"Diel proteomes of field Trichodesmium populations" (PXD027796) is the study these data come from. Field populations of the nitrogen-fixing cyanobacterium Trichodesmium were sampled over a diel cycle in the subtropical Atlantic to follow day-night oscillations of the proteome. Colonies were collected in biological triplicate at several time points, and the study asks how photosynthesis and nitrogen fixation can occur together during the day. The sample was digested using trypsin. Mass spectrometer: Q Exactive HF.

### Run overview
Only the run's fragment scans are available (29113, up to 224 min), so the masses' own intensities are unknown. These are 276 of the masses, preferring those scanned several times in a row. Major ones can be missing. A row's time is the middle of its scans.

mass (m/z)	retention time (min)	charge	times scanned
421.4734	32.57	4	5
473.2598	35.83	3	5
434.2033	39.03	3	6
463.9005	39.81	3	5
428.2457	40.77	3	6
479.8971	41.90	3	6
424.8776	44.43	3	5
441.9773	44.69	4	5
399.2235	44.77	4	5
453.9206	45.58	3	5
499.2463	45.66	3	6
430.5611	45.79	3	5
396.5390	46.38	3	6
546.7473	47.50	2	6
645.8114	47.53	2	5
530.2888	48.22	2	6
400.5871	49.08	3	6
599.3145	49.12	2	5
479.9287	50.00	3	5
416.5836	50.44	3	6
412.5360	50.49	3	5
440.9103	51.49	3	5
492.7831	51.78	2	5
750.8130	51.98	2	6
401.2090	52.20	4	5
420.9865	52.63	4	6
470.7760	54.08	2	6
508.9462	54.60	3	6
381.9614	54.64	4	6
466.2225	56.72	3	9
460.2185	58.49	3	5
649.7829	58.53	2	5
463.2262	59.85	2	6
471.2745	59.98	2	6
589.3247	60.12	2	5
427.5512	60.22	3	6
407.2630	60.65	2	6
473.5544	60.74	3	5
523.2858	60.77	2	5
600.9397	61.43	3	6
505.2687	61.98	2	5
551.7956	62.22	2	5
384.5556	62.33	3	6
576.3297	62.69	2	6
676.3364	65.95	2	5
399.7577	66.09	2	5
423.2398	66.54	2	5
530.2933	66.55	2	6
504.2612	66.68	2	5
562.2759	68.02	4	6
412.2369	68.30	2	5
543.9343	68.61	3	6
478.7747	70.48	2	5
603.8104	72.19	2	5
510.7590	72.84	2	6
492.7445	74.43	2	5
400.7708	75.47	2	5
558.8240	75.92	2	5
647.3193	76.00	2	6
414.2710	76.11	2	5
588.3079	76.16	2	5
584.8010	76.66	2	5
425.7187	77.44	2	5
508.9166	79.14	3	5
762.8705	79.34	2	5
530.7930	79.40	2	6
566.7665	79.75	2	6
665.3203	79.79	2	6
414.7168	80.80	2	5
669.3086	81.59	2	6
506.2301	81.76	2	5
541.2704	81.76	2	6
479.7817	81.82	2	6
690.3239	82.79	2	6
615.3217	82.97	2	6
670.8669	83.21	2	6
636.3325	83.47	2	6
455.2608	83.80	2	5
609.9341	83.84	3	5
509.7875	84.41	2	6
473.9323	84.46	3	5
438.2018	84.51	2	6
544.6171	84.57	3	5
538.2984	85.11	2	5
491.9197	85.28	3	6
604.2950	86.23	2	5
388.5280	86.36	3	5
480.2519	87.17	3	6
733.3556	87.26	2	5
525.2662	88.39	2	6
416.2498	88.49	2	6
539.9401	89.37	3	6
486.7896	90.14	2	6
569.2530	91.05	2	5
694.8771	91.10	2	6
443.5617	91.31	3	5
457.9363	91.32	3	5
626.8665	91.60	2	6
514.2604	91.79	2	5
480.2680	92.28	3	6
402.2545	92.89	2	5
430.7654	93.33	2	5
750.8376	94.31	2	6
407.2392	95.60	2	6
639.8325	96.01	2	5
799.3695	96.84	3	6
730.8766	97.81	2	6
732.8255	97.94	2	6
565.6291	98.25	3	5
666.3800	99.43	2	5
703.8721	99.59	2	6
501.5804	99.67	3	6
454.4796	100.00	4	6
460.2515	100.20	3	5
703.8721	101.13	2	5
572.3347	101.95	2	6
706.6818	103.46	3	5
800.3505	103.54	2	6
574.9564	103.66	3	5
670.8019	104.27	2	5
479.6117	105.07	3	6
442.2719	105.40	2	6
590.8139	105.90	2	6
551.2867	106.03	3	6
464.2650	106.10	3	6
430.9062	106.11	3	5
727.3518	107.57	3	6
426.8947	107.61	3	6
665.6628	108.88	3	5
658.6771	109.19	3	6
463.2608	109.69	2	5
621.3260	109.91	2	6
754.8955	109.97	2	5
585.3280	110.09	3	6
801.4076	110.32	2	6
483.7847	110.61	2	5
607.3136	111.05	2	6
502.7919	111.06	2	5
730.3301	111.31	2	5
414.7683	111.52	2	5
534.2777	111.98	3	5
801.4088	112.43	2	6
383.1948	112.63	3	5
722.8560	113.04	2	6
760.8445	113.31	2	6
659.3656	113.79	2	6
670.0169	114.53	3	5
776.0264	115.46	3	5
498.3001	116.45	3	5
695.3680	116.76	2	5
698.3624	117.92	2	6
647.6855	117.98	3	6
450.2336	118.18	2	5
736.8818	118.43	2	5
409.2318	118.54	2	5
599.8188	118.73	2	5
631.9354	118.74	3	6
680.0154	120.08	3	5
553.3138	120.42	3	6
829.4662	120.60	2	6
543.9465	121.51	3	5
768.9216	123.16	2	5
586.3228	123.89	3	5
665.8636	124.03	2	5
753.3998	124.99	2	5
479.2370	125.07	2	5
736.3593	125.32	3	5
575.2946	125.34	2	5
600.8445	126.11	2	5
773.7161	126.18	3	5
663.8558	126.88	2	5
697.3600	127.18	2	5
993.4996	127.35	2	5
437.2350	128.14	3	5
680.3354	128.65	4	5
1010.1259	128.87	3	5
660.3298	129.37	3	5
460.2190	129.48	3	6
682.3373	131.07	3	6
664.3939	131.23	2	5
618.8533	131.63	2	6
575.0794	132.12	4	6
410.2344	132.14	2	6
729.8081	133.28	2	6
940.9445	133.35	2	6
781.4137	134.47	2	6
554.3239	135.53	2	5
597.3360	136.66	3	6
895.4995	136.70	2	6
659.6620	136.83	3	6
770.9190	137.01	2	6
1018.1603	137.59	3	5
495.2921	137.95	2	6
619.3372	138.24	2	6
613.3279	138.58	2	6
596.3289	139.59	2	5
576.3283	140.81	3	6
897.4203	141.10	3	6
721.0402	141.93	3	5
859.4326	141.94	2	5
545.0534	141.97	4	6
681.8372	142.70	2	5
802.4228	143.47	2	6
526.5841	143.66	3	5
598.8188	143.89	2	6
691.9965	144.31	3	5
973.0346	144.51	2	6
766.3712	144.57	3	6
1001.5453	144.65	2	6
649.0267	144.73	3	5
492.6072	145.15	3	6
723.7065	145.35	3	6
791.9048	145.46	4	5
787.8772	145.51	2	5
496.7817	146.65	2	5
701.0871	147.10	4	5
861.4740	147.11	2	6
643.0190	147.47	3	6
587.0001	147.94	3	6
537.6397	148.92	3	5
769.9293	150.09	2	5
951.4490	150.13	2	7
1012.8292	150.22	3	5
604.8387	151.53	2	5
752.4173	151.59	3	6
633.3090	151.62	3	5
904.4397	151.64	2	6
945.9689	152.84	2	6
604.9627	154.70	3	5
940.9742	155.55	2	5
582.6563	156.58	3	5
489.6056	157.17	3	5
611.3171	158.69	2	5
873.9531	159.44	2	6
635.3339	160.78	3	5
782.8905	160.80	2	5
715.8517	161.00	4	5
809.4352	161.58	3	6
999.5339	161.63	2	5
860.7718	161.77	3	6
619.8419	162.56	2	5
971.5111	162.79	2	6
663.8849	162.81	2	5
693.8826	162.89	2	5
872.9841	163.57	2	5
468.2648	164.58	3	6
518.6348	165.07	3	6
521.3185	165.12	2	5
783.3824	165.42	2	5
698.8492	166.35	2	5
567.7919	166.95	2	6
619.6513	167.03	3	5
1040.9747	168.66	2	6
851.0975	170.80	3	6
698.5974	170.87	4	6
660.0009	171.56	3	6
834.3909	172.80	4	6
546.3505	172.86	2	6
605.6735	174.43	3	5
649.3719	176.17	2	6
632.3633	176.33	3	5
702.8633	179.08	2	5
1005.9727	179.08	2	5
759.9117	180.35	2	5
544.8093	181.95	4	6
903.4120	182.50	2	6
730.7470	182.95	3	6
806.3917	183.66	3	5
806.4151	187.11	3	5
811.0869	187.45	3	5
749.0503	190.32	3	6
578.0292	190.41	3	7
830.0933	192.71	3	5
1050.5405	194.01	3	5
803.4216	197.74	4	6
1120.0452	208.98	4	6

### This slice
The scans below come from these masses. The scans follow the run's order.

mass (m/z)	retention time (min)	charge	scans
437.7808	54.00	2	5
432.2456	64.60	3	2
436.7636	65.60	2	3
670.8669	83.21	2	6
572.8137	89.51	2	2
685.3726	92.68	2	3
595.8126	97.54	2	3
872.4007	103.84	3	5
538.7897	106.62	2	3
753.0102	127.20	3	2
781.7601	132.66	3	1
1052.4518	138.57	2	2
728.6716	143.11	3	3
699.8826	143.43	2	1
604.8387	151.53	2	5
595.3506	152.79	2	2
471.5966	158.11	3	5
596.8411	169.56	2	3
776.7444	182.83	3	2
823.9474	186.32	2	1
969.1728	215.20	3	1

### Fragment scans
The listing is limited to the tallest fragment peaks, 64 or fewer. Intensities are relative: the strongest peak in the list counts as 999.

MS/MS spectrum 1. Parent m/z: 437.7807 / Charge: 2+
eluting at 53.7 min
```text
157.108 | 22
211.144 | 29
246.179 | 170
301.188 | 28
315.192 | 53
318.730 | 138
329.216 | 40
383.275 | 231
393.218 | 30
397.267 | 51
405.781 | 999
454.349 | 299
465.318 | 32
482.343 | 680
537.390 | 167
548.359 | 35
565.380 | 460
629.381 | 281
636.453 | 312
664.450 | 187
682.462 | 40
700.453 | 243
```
Leading candidate: RILVM(ox)VK, fairly high
Assigned peaks:
246.179: y2
315.192: b5²⁺
329.216: y3-CH4SO
383.275: b3
393.218: y3
405.781: precursor-CH4SO²⁺
454.349: a4
465.318: b4-NH3
482.343: b4
565.380: b5-CH4SO
629.381: b5
664.450: b6-CH4SO

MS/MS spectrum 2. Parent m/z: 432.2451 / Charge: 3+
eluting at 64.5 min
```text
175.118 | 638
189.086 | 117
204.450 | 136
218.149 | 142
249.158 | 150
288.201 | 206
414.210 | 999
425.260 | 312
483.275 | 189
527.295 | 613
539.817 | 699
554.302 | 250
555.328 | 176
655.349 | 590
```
Leading candidate: RQEILTEHVR(me), low; RQEILTE(me)HVR, very low
Assigned peaks for the leading candidate:
288.201: y2
414.210: b3
425.260: y3
527.295: b4
554.302: y4
655.349: y5

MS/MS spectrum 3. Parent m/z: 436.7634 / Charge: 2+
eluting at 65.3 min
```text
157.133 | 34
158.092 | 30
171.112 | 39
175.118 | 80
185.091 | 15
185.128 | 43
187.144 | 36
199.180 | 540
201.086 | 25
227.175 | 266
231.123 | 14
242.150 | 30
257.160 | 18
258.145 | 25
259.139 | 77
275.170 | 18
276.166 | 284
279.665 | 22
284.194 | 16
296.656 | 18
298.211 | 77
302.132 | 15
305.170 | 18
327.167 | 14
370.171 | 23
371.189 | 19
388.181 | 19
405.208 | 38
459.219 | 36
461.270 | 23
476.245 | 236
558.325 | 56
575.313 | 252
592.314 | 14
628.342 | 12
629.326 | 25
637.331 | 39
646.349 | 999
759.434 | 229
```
Leading candidate: ILATAQQK, medium; LIAIADTR, very low
Assigned peaks for the leading candidate:
157.133: int(LA-CO)
185.128: int(LA)
199.180: a2
227.175: b2
257.160: y2-H2O
258.145: y2-NH3
275.170: y2
298.211: b3
575.313: y5
628.342: y6-H2O
629.326: y6-NH3
646.349: y6
759.434: y7

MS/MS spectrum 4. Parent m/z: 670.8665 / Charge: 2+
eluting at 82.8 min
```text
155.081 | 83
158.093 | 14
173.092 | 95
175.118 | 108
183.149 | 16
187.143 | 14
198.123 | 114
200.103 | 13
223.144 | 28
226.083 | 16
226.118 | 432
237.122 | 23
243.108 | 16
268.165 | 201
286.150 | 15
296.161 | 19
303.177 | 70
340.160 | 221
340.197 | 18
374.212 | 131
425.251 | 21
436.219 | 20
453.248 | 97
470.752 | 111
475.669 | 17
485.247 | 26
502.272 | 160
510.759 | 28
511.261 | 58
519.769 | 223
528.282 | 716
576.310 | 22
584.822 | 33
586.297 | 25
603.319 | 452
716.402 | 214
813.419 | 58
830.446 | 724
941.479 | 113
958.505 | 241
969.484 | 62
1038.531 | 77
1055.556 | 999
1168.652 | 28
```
Leading candidate: ATLPQNLTQAQR, high
Assigned peaks:
155.081: b2-H2O
158.093: y1-NH3
173.092: b2
175.118: y1
198.123: int(PQ-CO)
200.103: int(QA)
226.118: int(PQ)
243.108: int(QN)
268.165: b3-H2O
286.150: y2-NH3
303.177: y2
340.160: int(PQN)
374.212: y3
470.752: y8-H2O²⁺
485.247: y4-NH3
502.272: y4
519.769: y9-NH3²⁺
528.282: y9²⁺
576.310: y10-NH3²⁺
584.822: y10²⁺
586.297: y5-NH3
603.319: y5
716.402: y6
813.419: y7-NH3
830.446: y7
941.479: y8-NH3
958.505: y8
1038.531: y9-NH3
1055.556: y9

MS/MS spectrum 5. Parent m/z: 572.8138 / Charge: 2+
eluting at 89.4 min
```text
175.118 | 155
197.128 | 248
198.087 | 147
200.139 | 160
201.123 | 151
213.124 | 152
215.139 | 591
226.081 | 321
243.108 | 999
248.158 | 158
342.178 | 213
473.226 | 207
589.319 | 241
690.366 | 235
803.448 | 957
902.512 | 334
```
Leading candidate: NQVLTED(me)LAK, very low; NQVLTE(me)DLAK, very low
Assigned peaks for the leading candidate:
197.128: int(LT-H2O)
200.139: y2-H2O
201.123: y2-NH3
215.139: int(LT)
226.081: b2-NH3
243.108: b2
342.178: b3
473.226: int(LTED(me))
589.319: y5
690.366: y6
803.448: y7
902.512: y8

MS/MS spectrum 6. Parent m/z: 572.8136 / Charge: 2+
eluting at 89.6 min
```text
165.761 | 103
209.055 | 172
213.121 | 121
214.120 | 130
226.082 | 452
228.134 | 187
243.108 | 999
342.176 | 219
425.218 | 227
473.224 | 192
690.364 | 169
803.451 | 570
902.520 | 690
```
Leading candidate: NQVLTED(me)LAK, very low; NQVLTE(me)DLAK, very low
Assigned peaks for the leading candidate:
226.082: b2-NH3
228.134: int(QV)
243.108: b2
342.176: b3
473.224: int(LTED(me))
690.364: y6
803.451: y7
902.520: y8

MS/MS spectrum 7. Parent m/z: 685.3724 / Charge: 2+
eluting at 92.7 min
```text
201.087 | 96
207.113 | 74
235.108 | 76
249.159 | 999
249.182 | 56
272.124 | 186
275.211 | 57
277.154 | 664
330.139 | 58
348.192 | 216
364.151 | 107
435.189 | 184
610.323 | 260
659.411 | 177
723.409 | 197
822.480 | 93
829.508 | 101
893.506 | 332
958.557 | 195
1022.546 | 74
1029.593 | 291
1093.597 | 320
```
Leading candidate: IYAEAVLSM(ox)TKK, high
Assigned peaks:
201.087: int(AE)
207.113: int(YA-CO)
235.108: int(YA)
249.159: a2
272.124: int(AEA)
275.211: y2
277.154: b2
348.192: b3
364.151: int(YAE)
435.189: int(YAEA)
610.323: y5
659.411: y6-CH4SO
723.409: y6
822.480: y7
893.506: y8
958.557: y9-CH4SO
1022.546: y9
1029.593: y10-CH4SO
1093.597: y10

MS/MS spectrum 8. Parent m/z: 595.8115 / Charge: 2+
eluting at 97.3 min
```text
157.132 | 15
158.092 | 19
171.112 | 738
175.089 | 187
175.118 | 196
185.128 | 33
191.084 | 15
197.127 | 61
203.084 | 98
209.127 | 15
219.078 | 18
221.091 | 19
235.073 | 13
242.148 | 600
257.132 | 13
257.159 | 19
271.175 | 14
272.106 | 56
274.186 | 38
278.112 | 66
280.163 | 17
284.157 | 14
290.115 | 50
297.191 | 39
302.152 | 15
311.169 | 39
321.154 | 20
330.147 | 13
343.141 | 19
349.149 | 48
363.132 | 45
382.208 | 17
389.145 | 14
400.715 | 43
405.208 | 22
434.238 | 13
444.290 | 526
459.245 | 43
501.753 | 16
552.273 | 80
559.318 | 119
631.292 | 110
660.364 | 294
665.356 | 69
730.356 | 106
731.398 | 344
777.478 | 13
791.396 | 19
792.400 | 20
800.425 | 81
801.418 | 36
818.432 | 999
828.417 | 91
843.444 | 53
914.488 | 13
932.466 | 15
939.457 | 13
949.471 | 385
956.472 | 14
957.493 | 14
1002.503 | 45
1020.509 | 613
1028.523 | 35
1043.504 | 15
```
Leading candidate: AVAMSATDGLVR, high
Assigned peaks:
158.092: y1-NH3
171.112: b2
175.089: int(AM-CO)
175.118: y1
191.084: int(MS-CO)
203.084: int(AM)
219.078: int(MS)
242.148: b3
257.159: y2-NH3
272.106: int(AMS-H2O)
274.186: y2
290.115: int(AMS)
302.152: int(VAM)
400.715: y8-H2O²⁺
444.290: y4
501.753: y10-H2O²⁺
559.318: y5
660.364: y6
731.398: y7
800.425: y8-H2O
818.432: y8
949.471: y9
1002.503: y10-H2O
1020.509: y10

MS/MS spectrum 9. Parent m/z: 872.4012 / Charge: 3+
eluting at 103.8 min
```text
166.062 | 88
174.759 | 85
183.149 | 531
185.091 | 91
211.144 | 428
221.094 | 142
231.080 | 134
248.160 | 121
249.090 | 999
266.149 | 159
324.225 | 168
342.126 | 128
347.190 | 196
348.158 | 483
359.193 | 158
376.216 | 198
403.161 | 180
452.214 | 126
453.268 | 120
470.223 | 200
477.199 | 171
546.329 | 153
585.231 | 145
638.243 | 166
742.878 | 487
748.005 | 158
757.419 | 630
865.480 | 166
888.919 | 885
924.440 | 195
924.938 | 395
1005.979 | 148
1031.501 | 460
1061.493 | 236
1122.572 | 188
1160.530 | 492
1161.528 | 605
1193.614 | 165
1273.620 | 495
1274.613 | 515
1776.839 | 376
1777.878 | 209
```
Leading candidate: not identified

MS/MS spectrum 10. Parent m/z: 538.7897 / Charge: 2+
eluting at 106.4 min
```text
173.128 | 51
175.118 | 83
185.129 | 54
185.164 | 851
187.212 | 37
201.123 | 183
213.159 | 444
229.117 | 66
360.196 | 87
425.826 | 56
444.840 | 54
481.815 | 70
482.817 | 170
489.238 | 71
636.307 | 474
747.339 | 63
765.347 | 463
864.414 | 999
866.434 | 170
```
Leading candidate: no peptide assigned

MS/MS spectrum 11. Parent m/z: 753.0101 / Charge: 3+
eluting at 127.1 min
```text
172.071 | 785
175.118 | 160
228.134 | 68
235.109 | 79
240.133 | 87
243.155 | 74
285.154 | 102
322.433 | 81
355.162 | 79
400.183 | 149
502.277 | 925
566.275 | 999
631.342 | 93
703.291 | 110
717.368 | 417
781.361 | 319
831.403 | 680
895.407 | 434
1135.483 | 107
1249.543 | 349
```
Leading candidate: (cam)-GGLDFTKDDENINSQPFM(ox)R, medium
Assigned peaks:
172.071: b2
175.118: y1
228.134: int(NI)
285.154: b3
400.183: b4
502.277: y4-CH4SO
566.275: y4
717.368: y6-CH4SO
781.361: y6
831.403: y7-CH4SO
895.407: y7
1135.483: b10
1249.543: b11

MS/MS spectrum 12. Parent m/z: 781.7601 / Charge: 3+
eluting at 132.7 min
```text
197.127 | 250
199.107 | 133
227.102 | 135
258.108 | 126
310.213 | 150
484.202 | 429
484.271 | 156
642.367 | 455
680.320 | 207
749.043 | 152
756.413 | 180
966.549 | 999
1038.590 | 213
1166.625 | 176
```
Leading candidate: VAPEEQPVLLTEAPLNPK(cam)ANR, very low
Assigned peaks:
197.127: int(PV)
199.107: int(PE-CO)
227.102: int(PE)
258.108: int(EQ)
310.213: int(PVL)
484.202: int(PEEQ)
642.367: y5
680.320: int(PEEQPV)
756.413: y6
966.549: y8
1166.625: y10

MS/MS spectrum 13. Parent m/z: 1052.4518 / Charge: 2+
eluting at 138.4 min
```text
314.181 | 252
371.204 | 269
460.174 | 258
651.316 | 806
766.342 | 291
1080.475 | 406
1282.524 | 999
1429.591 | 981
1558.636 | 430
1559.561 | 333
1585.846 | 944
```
Leading candidate: GGGGLGFEFSDNEADAQYNR, fairly high
Assigned peaks:
651.316: y5
766.342: y6
1080.475: y9
1282.524: y11
1429.591: y12
1558.636: y13

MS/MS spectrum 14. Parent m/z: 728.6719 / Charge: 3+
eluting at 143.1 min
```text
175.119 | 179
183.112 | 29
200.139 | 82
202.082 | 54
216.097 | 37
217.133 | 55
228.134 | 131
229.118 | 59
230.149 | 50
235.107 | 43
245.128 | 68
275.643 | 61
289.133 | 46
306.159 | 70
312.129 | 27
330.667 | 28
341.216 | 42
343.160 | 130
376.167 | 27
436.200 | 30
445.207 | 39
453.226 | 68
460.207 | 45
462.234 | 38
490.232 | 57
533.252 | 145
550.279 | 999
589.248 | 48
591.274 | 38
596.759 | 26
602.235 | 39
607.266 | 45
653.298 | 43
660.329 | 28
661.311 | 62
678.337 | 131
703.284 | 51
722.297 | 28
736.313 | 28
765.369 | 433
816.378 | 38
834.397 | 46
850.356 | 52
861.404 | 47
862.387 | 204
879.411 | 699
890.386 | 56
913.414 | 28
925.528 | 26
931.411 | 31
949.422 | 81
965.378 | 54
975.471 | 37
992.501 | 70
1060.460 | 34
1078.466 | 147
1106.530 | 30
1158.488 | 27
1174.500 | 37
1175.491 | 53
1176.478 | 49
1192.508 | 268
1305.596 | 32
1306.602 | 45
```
Leading candidate: GGLDFTKDDENINSQPFMR, high
Assigned peaks:
175.119: y1
200.139: a3
202.082: int(NS)
216.097: int(SQ)
217.133: int(PF-CO)
228.134: b3
229.118: int(LD)
230.149: int(TK)
245.128: int(PF)
275.643: y4²⁺
289.133: y2-NH3
306.159: y2
343.160: b4
376.167: int(PFM)
436.200: y3-NH3
453.226: y3
462.234: a5
490.232: b5
533.252: y4-NH3
550.279: y4
591.274: b6
596.759: b11²⁺
653.298: b12²⁺
661.311: y5-NH3
678.337: y5
765.369: y6
834.397: b8
861.404: y7-H2O
862.387: y7-NH3
879.411: y7
931.411: b9-H2O
949.422: b9
975.471: y8-NH3
992.501: y8
1060.460: b10-H2O
1078.466: b10
1106.530: y9
1174.500: b11-H2O
1175.491: b11-NH3
1192.508: b11
1305.596: b12
1306.602: b12 iso1

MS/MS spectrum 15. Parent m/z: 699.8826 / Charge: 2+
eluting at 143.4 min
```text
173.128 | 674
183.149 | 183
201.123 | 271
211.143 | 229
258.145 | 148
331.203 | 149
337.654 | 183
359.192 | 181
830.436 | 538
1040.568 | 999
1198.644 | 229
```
Leading candidate: SLGTPIEAVAEGVR, fairly high
Assigned peaks:
173.128: a2
183.149: int(PI-CO)
201.123: b2
211.143: int(PI)
258.145: b3
331.203: y3
359.192: b4
830.436: y8
1040.568: y10
1198.644: y12

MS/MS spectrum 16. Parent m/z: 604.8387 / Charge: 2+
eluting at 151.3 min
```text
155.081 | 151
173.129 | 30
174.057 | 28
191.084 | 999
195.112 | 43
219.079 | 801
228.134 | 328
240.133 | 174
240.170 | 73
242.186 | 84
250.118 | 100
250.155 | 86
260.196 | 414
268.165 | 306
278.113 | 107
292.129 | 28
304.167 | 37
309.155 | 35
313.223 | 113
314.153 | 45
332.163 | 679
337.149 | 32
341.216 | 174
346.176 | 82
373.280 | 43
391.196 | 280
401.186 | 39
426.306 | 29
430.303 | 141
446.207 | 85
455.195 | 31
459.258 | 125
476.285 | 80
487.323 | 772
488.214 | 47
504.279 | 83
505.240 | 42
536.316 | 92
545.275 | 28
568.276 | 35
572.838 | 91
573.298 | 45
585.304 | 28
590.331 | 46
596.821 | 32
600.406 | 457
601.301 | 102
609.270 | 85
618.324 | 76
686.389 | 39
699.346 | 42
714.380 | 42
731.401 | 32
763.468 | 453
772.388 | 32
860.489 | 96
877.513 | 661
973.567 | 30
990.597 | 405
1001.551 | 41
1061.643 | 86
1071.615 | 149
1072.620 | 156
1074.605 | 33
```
Leading candidate: M(ox)ALNYIGGILK, high
Assigned peaks:
155.081: b2-CH4SO
191.084: a2
219.079: b2
228.134: int(LN)
242.186: y2-H2O
250.118: int(NY-CO)
260.196: y2
268.165: b3-CH4SO
278.113: int(NY)
304.167: a3
314.153: b3-H2O
332.163: b3
341.216: int(IGGI)
373.280: y3
391.196: int(LNY)
430.303: y4
446.207: b4
487.323: y5
504.279: int(LNYI)
545.275: b5-CH4SO
572.838: precursor-CH4SO²⁺
600.406: y6
609.270: b5
763.468: y7
860.489: y8-NH3
877.513: y8
973.567: y9-NH3
990.597: y9
1061.643: y10

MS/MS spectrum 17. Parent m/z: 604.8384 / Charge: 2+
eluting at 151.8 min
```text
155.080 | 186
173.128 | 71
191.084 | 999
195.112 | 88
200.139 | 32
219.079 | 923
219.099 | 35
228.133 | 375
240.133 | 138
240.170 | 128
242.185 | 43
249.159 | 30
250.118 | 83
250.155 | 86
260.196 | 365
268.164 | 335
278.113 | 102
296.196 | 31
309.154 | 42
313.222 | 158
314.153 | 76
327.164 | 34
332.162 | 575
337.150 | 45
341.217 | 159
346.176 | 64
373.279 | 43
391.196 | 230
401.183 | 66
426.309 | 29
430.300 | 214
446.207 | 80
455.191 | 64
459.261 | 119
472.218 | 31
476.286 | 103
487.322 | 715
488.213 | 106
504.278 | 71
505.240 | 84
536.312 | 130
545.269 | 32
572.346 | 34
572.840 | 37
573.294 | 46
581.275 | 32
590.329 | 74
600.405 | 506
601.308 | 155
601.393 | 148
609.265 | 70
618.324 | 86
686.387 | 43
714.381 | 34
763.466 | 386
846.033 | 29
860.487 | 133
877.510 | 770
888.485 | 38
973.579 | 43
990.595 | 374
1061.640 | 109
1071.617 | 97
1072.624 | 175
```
Same precursor as scan 16. The peaks in common include scan 16's y3, y4, y5, y6, y7, y8, y9 and y10.
Leading candidate: M(ox)ALNYIGGILK, high
Assigned peaks:
155.080: b2-CH4SO
191.084: a2
200.139: int(LN-CO)
219.079: b2
228.133: int(LN)
242.185: y2-H2O
250.118: int(NY-CO)
260.196: y2
268.164: b3-CH4SO
278.113: int(NY)
314.153: b3-H2O
332.162: b3
341.217: int(IGGI)
373.279: y3
391.196: int(LNY)
430.300: y4
446.207: b4
487.322: y5
504.278: int(LNYI)
545.269: b5-CH4SO
572.840: precursor-CH4SO²⁺
581.275: a5
600.405: y6
609.265: b5
763.466: y7
860.487: y8-NH3
877.510: y8
990.595: y9
1061.640: y10

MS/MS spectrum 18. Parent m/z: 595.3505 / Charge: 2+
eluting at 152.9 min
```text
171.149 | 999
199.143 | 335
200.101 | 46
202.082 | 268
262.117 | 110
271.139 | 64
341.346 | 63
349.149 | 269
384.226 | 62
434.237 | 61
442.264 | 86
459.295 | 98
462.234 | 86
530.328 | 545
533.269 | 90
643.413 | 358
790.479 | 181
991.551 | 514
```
Leading candidate: VVSNFIAQALK, high
Assigned peaks:
171.149: a2
199.143: b2
200.101: int(AQ)
202.082: int(SN)
262.117: int(NF)
271.139: int(AQA)
349.149: int(SNF)
384.226: int(IAQA)
442.264: y4-NH3
459.295: y4
462.234: int(SNFI)
530.328: y5
643.413: y6
790.479: y7
991.551: y9

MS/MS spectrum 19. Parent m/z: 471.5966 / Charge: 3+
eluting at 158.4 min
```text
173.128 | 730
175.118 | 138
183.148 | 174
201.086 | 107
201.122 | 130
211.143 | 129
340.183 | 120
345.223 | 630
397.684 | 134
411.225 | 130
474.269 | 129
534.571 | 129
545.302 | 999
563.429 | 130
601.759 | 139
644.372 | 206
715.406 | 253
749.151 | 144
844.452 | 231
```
Leading candidate: SLGTPIEAVAEGVR(me), low; SLGTPIEAVAE(me)GVR, very low
Assigned peaks for the leading candidate:
173.128: a2
183.148: int(PI-CO)
201.086: int(EA)
201.122: b2
211.143: int(PI)
340.183: int(PIE)
345.223: y3
411.225: int(PIEA)
474.269: y4
545.302: y5
644.372: y6
715.406: y7
844.452: y8

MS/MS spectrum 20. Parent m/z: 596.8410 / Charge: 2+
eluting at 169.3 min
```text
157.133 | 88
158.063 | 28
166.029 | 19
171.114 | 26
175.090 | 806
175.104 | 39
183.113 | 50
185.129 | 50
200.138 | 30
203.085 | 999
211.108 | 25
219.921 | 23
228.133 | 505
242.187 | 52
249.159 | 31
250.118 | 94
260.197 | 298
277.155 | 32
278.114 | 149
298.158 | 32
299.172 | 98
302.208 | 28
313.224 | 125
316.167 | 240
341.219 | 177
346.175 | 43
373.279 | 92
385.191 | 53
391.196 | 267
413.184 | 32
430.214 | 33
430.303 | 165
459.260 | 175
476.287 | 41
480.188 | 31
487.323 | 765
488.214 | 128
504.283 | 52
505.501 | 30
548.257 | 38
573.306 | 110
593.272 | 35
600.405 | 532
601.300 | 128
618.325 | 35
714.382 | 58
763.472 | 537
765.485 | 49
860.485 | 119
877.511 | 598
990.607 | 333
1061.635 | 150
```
Compared with scan 17, this peptide measures about 15.99 Da lighter. Shared peaks include scan 17's y3, y4, y5, y6, y7, y8, y9 and y10. Shifted by that mass: scan 17's b2 to 203.085, b3 to 316.167, b4 to 430.214, b5 to 593.272.
Leading candidate: MALNYIGGILK, high
Assigned peaks:
157.133: int(AL-CO)
171.114: int(IG)
175.090: a2
185.129: int(AL)
200.138: int(LN-CO)
203.085: b2
228.133: int(LN)
242.187: y2-H2O
249.159: int(YI-CO)
250.118: int(NY-CO)
260.197: y2
277.155: int(YI)
278.114: int(NY)
298.158: b3-H2O
299.172: int(ALN)
316.167: b3
341.219: int(IGGI)
373.279: y3
391.196: int(LNY)
413.184: b4-NH3
430.214: b4
430.303: y4
487.323: y5
504.283: int(LNYI)
593.272: b5
600.405: y6
763.472: y7
860.485: y8-NH3
877.511: y8
990.607: y9
1061.635: y10

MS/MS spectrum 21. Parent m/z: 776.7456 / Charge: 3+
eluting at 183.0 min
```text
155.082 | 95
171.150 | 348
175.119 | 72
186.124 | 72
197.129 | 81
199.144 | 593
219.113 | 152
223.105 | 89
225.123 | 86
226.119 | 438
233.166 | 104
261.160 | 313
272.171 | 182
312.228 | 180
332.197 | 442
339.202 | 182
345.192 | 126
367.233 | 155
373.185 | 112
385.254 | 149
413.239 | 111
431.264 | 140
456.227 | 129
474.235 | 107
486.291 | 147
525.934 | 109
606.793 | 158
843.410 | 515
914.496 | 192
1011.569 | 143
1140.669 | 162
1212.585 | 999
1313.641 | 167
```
Leading candidate: VVLFALPGAFTPTC(cam)SSTH(cam)LPR, very low
Assigned peaks:
155.082: int(PG)
171.150: a2
175.119: y1
199.144: b2
219.113: int(FA)
226.119: int(PGA)
233.166: int(LF-CO)
261.160: int(LF)
272.171: y2
312.228: b3
332.197: int(LFA)
339.202: int(ALPG)
373.185: int(PGAF)
385.254: y3
431.264: int(VLFA)
474.235: int(PGAFT)
606.793: y10²⁺
843.410: y15²⁺
1212.585: y10
1313.641: y11

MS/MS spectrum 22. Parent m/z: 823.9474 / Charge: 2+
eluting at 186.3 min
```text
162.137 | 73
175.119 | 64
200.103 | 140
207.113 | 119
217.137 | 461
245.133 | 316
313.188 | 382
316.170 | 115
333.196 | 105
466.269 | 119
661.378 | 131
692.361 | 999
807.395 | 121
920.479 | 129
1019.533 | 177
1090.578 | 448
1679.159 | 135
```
Leading candidate: MLAQLAVLDPETFAK, high
Assigned peaks:
200.103: int(AQ)
217.137: a2
245.133: b2
313.188: int(LAQ)
316.170: b3
466.269: y4
692.361: y6
807.395: y7
920.479: y8
1019.533: y9
1090.578: y10

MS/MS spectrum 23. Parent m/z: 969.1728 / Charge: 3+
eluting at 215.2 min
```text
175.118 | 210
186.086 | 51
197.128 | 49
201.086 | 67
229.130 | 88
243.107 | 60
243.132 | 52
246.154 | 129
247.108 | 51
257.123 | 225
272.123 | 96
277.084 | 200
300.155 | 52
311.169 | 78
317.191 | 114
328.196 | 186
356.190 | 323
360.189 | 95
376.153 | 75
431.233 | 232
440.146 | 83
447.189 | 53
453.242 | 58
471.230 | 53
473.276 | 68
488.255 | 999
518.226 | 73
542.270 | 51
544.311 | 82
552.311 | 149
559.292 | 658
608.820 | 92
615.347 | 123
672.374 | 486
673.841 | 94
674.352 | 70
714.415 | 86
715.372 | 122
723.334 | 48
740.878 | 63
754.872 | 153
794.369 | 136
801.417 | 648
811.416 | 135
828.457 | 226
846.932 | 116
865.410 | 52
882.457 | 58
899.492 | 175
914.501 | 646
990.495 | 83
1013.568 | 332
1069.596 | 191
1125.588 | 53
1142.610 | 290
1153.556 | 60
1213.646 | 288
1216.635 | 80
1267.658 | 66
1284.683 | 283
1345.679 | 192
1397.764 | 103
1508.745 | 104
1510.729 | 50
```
Leading candidate: VGAGAPVYLAAVM(ox)EYLAAEVLELAGNAAR, high
Assigned peaks:
175.118: y1
186.086: int(NA)
197.128: int(PV)
201.086: int(AE)
229.130: y2-NH3
243.107: int(AGN)
243.132: int(LE)
246.154: y2
247.108: int(VM(ox))
257.123: int(NAA)
272.123: int(AAE)
277.084: int(M(ox)E)
300.155: int(AEV)
317.191: y3
328.196: a5
356.190: b5
360.189: int(PVY)
376.153: int(VM(ox)E)
431.233: y4
440.146: int(M(ox)EY)
447.189: int(AVM(ox)E)
453.242: b6
471.230: y5-NH3
473.276: int(PVYL)
488.255: y5
542.270: y6-NH3
544.311: int(PVYLA)
552.311: b7
559.292: y6
615.347: int(PVYLAA)
672.374: y7
715.372: b8
801.417: y8
828.457: b9
899.492: b10
914.501: y9
1013.568: y10
1069.596: b12
1125.588: y11-NH3
1142.610: y11
1213.646: y12
1216.635: b13
1267.658: y13-NH3
1284.683: y13
1345.679: b14
1397.764: y14
1508.745: b15

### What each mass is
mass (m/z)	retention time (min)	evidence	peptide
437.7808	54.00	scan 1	RILVM(ox)VK
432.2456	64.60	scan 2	RQEILTEHVR(me) (only a guess)
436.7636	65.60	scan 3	ILATAQQK (uncertain)
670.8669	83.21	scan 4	ATLPQNLTQAQR
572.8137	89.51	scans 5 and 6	NQVLTED(me)LAK (only a guess)
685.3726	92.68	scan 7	IYAEAVLSM(ox)TKK
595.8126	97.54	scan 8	AVAMSATDGLVR
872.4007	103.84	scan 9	unknown
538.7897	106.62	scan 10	unknown
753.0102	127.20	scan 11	(cam)-GGLDFTKDDENINSQPFM(ox)R (uncertain)
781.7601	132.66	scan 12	VAPEEQPVLLTEAPLNPK(cam)ANR (only a guess)
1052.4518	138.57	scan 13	GGGGLGFEFSDNEADAQYNR
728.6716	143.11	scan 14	GGLDFTKDDENINSQPFMR
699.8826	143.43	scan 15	SLGTPIEAVAEGVR
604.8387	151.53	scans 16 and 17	M(ox)ALNYIGGILK
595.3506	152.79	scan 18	VVSNFIAQALK
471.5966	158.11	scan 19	SLGTPIEAVAEGVR(me) (only a guess)
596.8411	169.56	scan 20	MALNYIGGILK
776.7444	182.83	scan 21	VVLFALPGAFTPTC(cam)SSTH(cam)LPR (only a guess)
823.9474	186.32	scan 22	MLAQLAVLDPETFAK
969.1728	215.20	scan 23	VGAGAPVYLAAVM(ox)EYLAAEVLELAGNAAR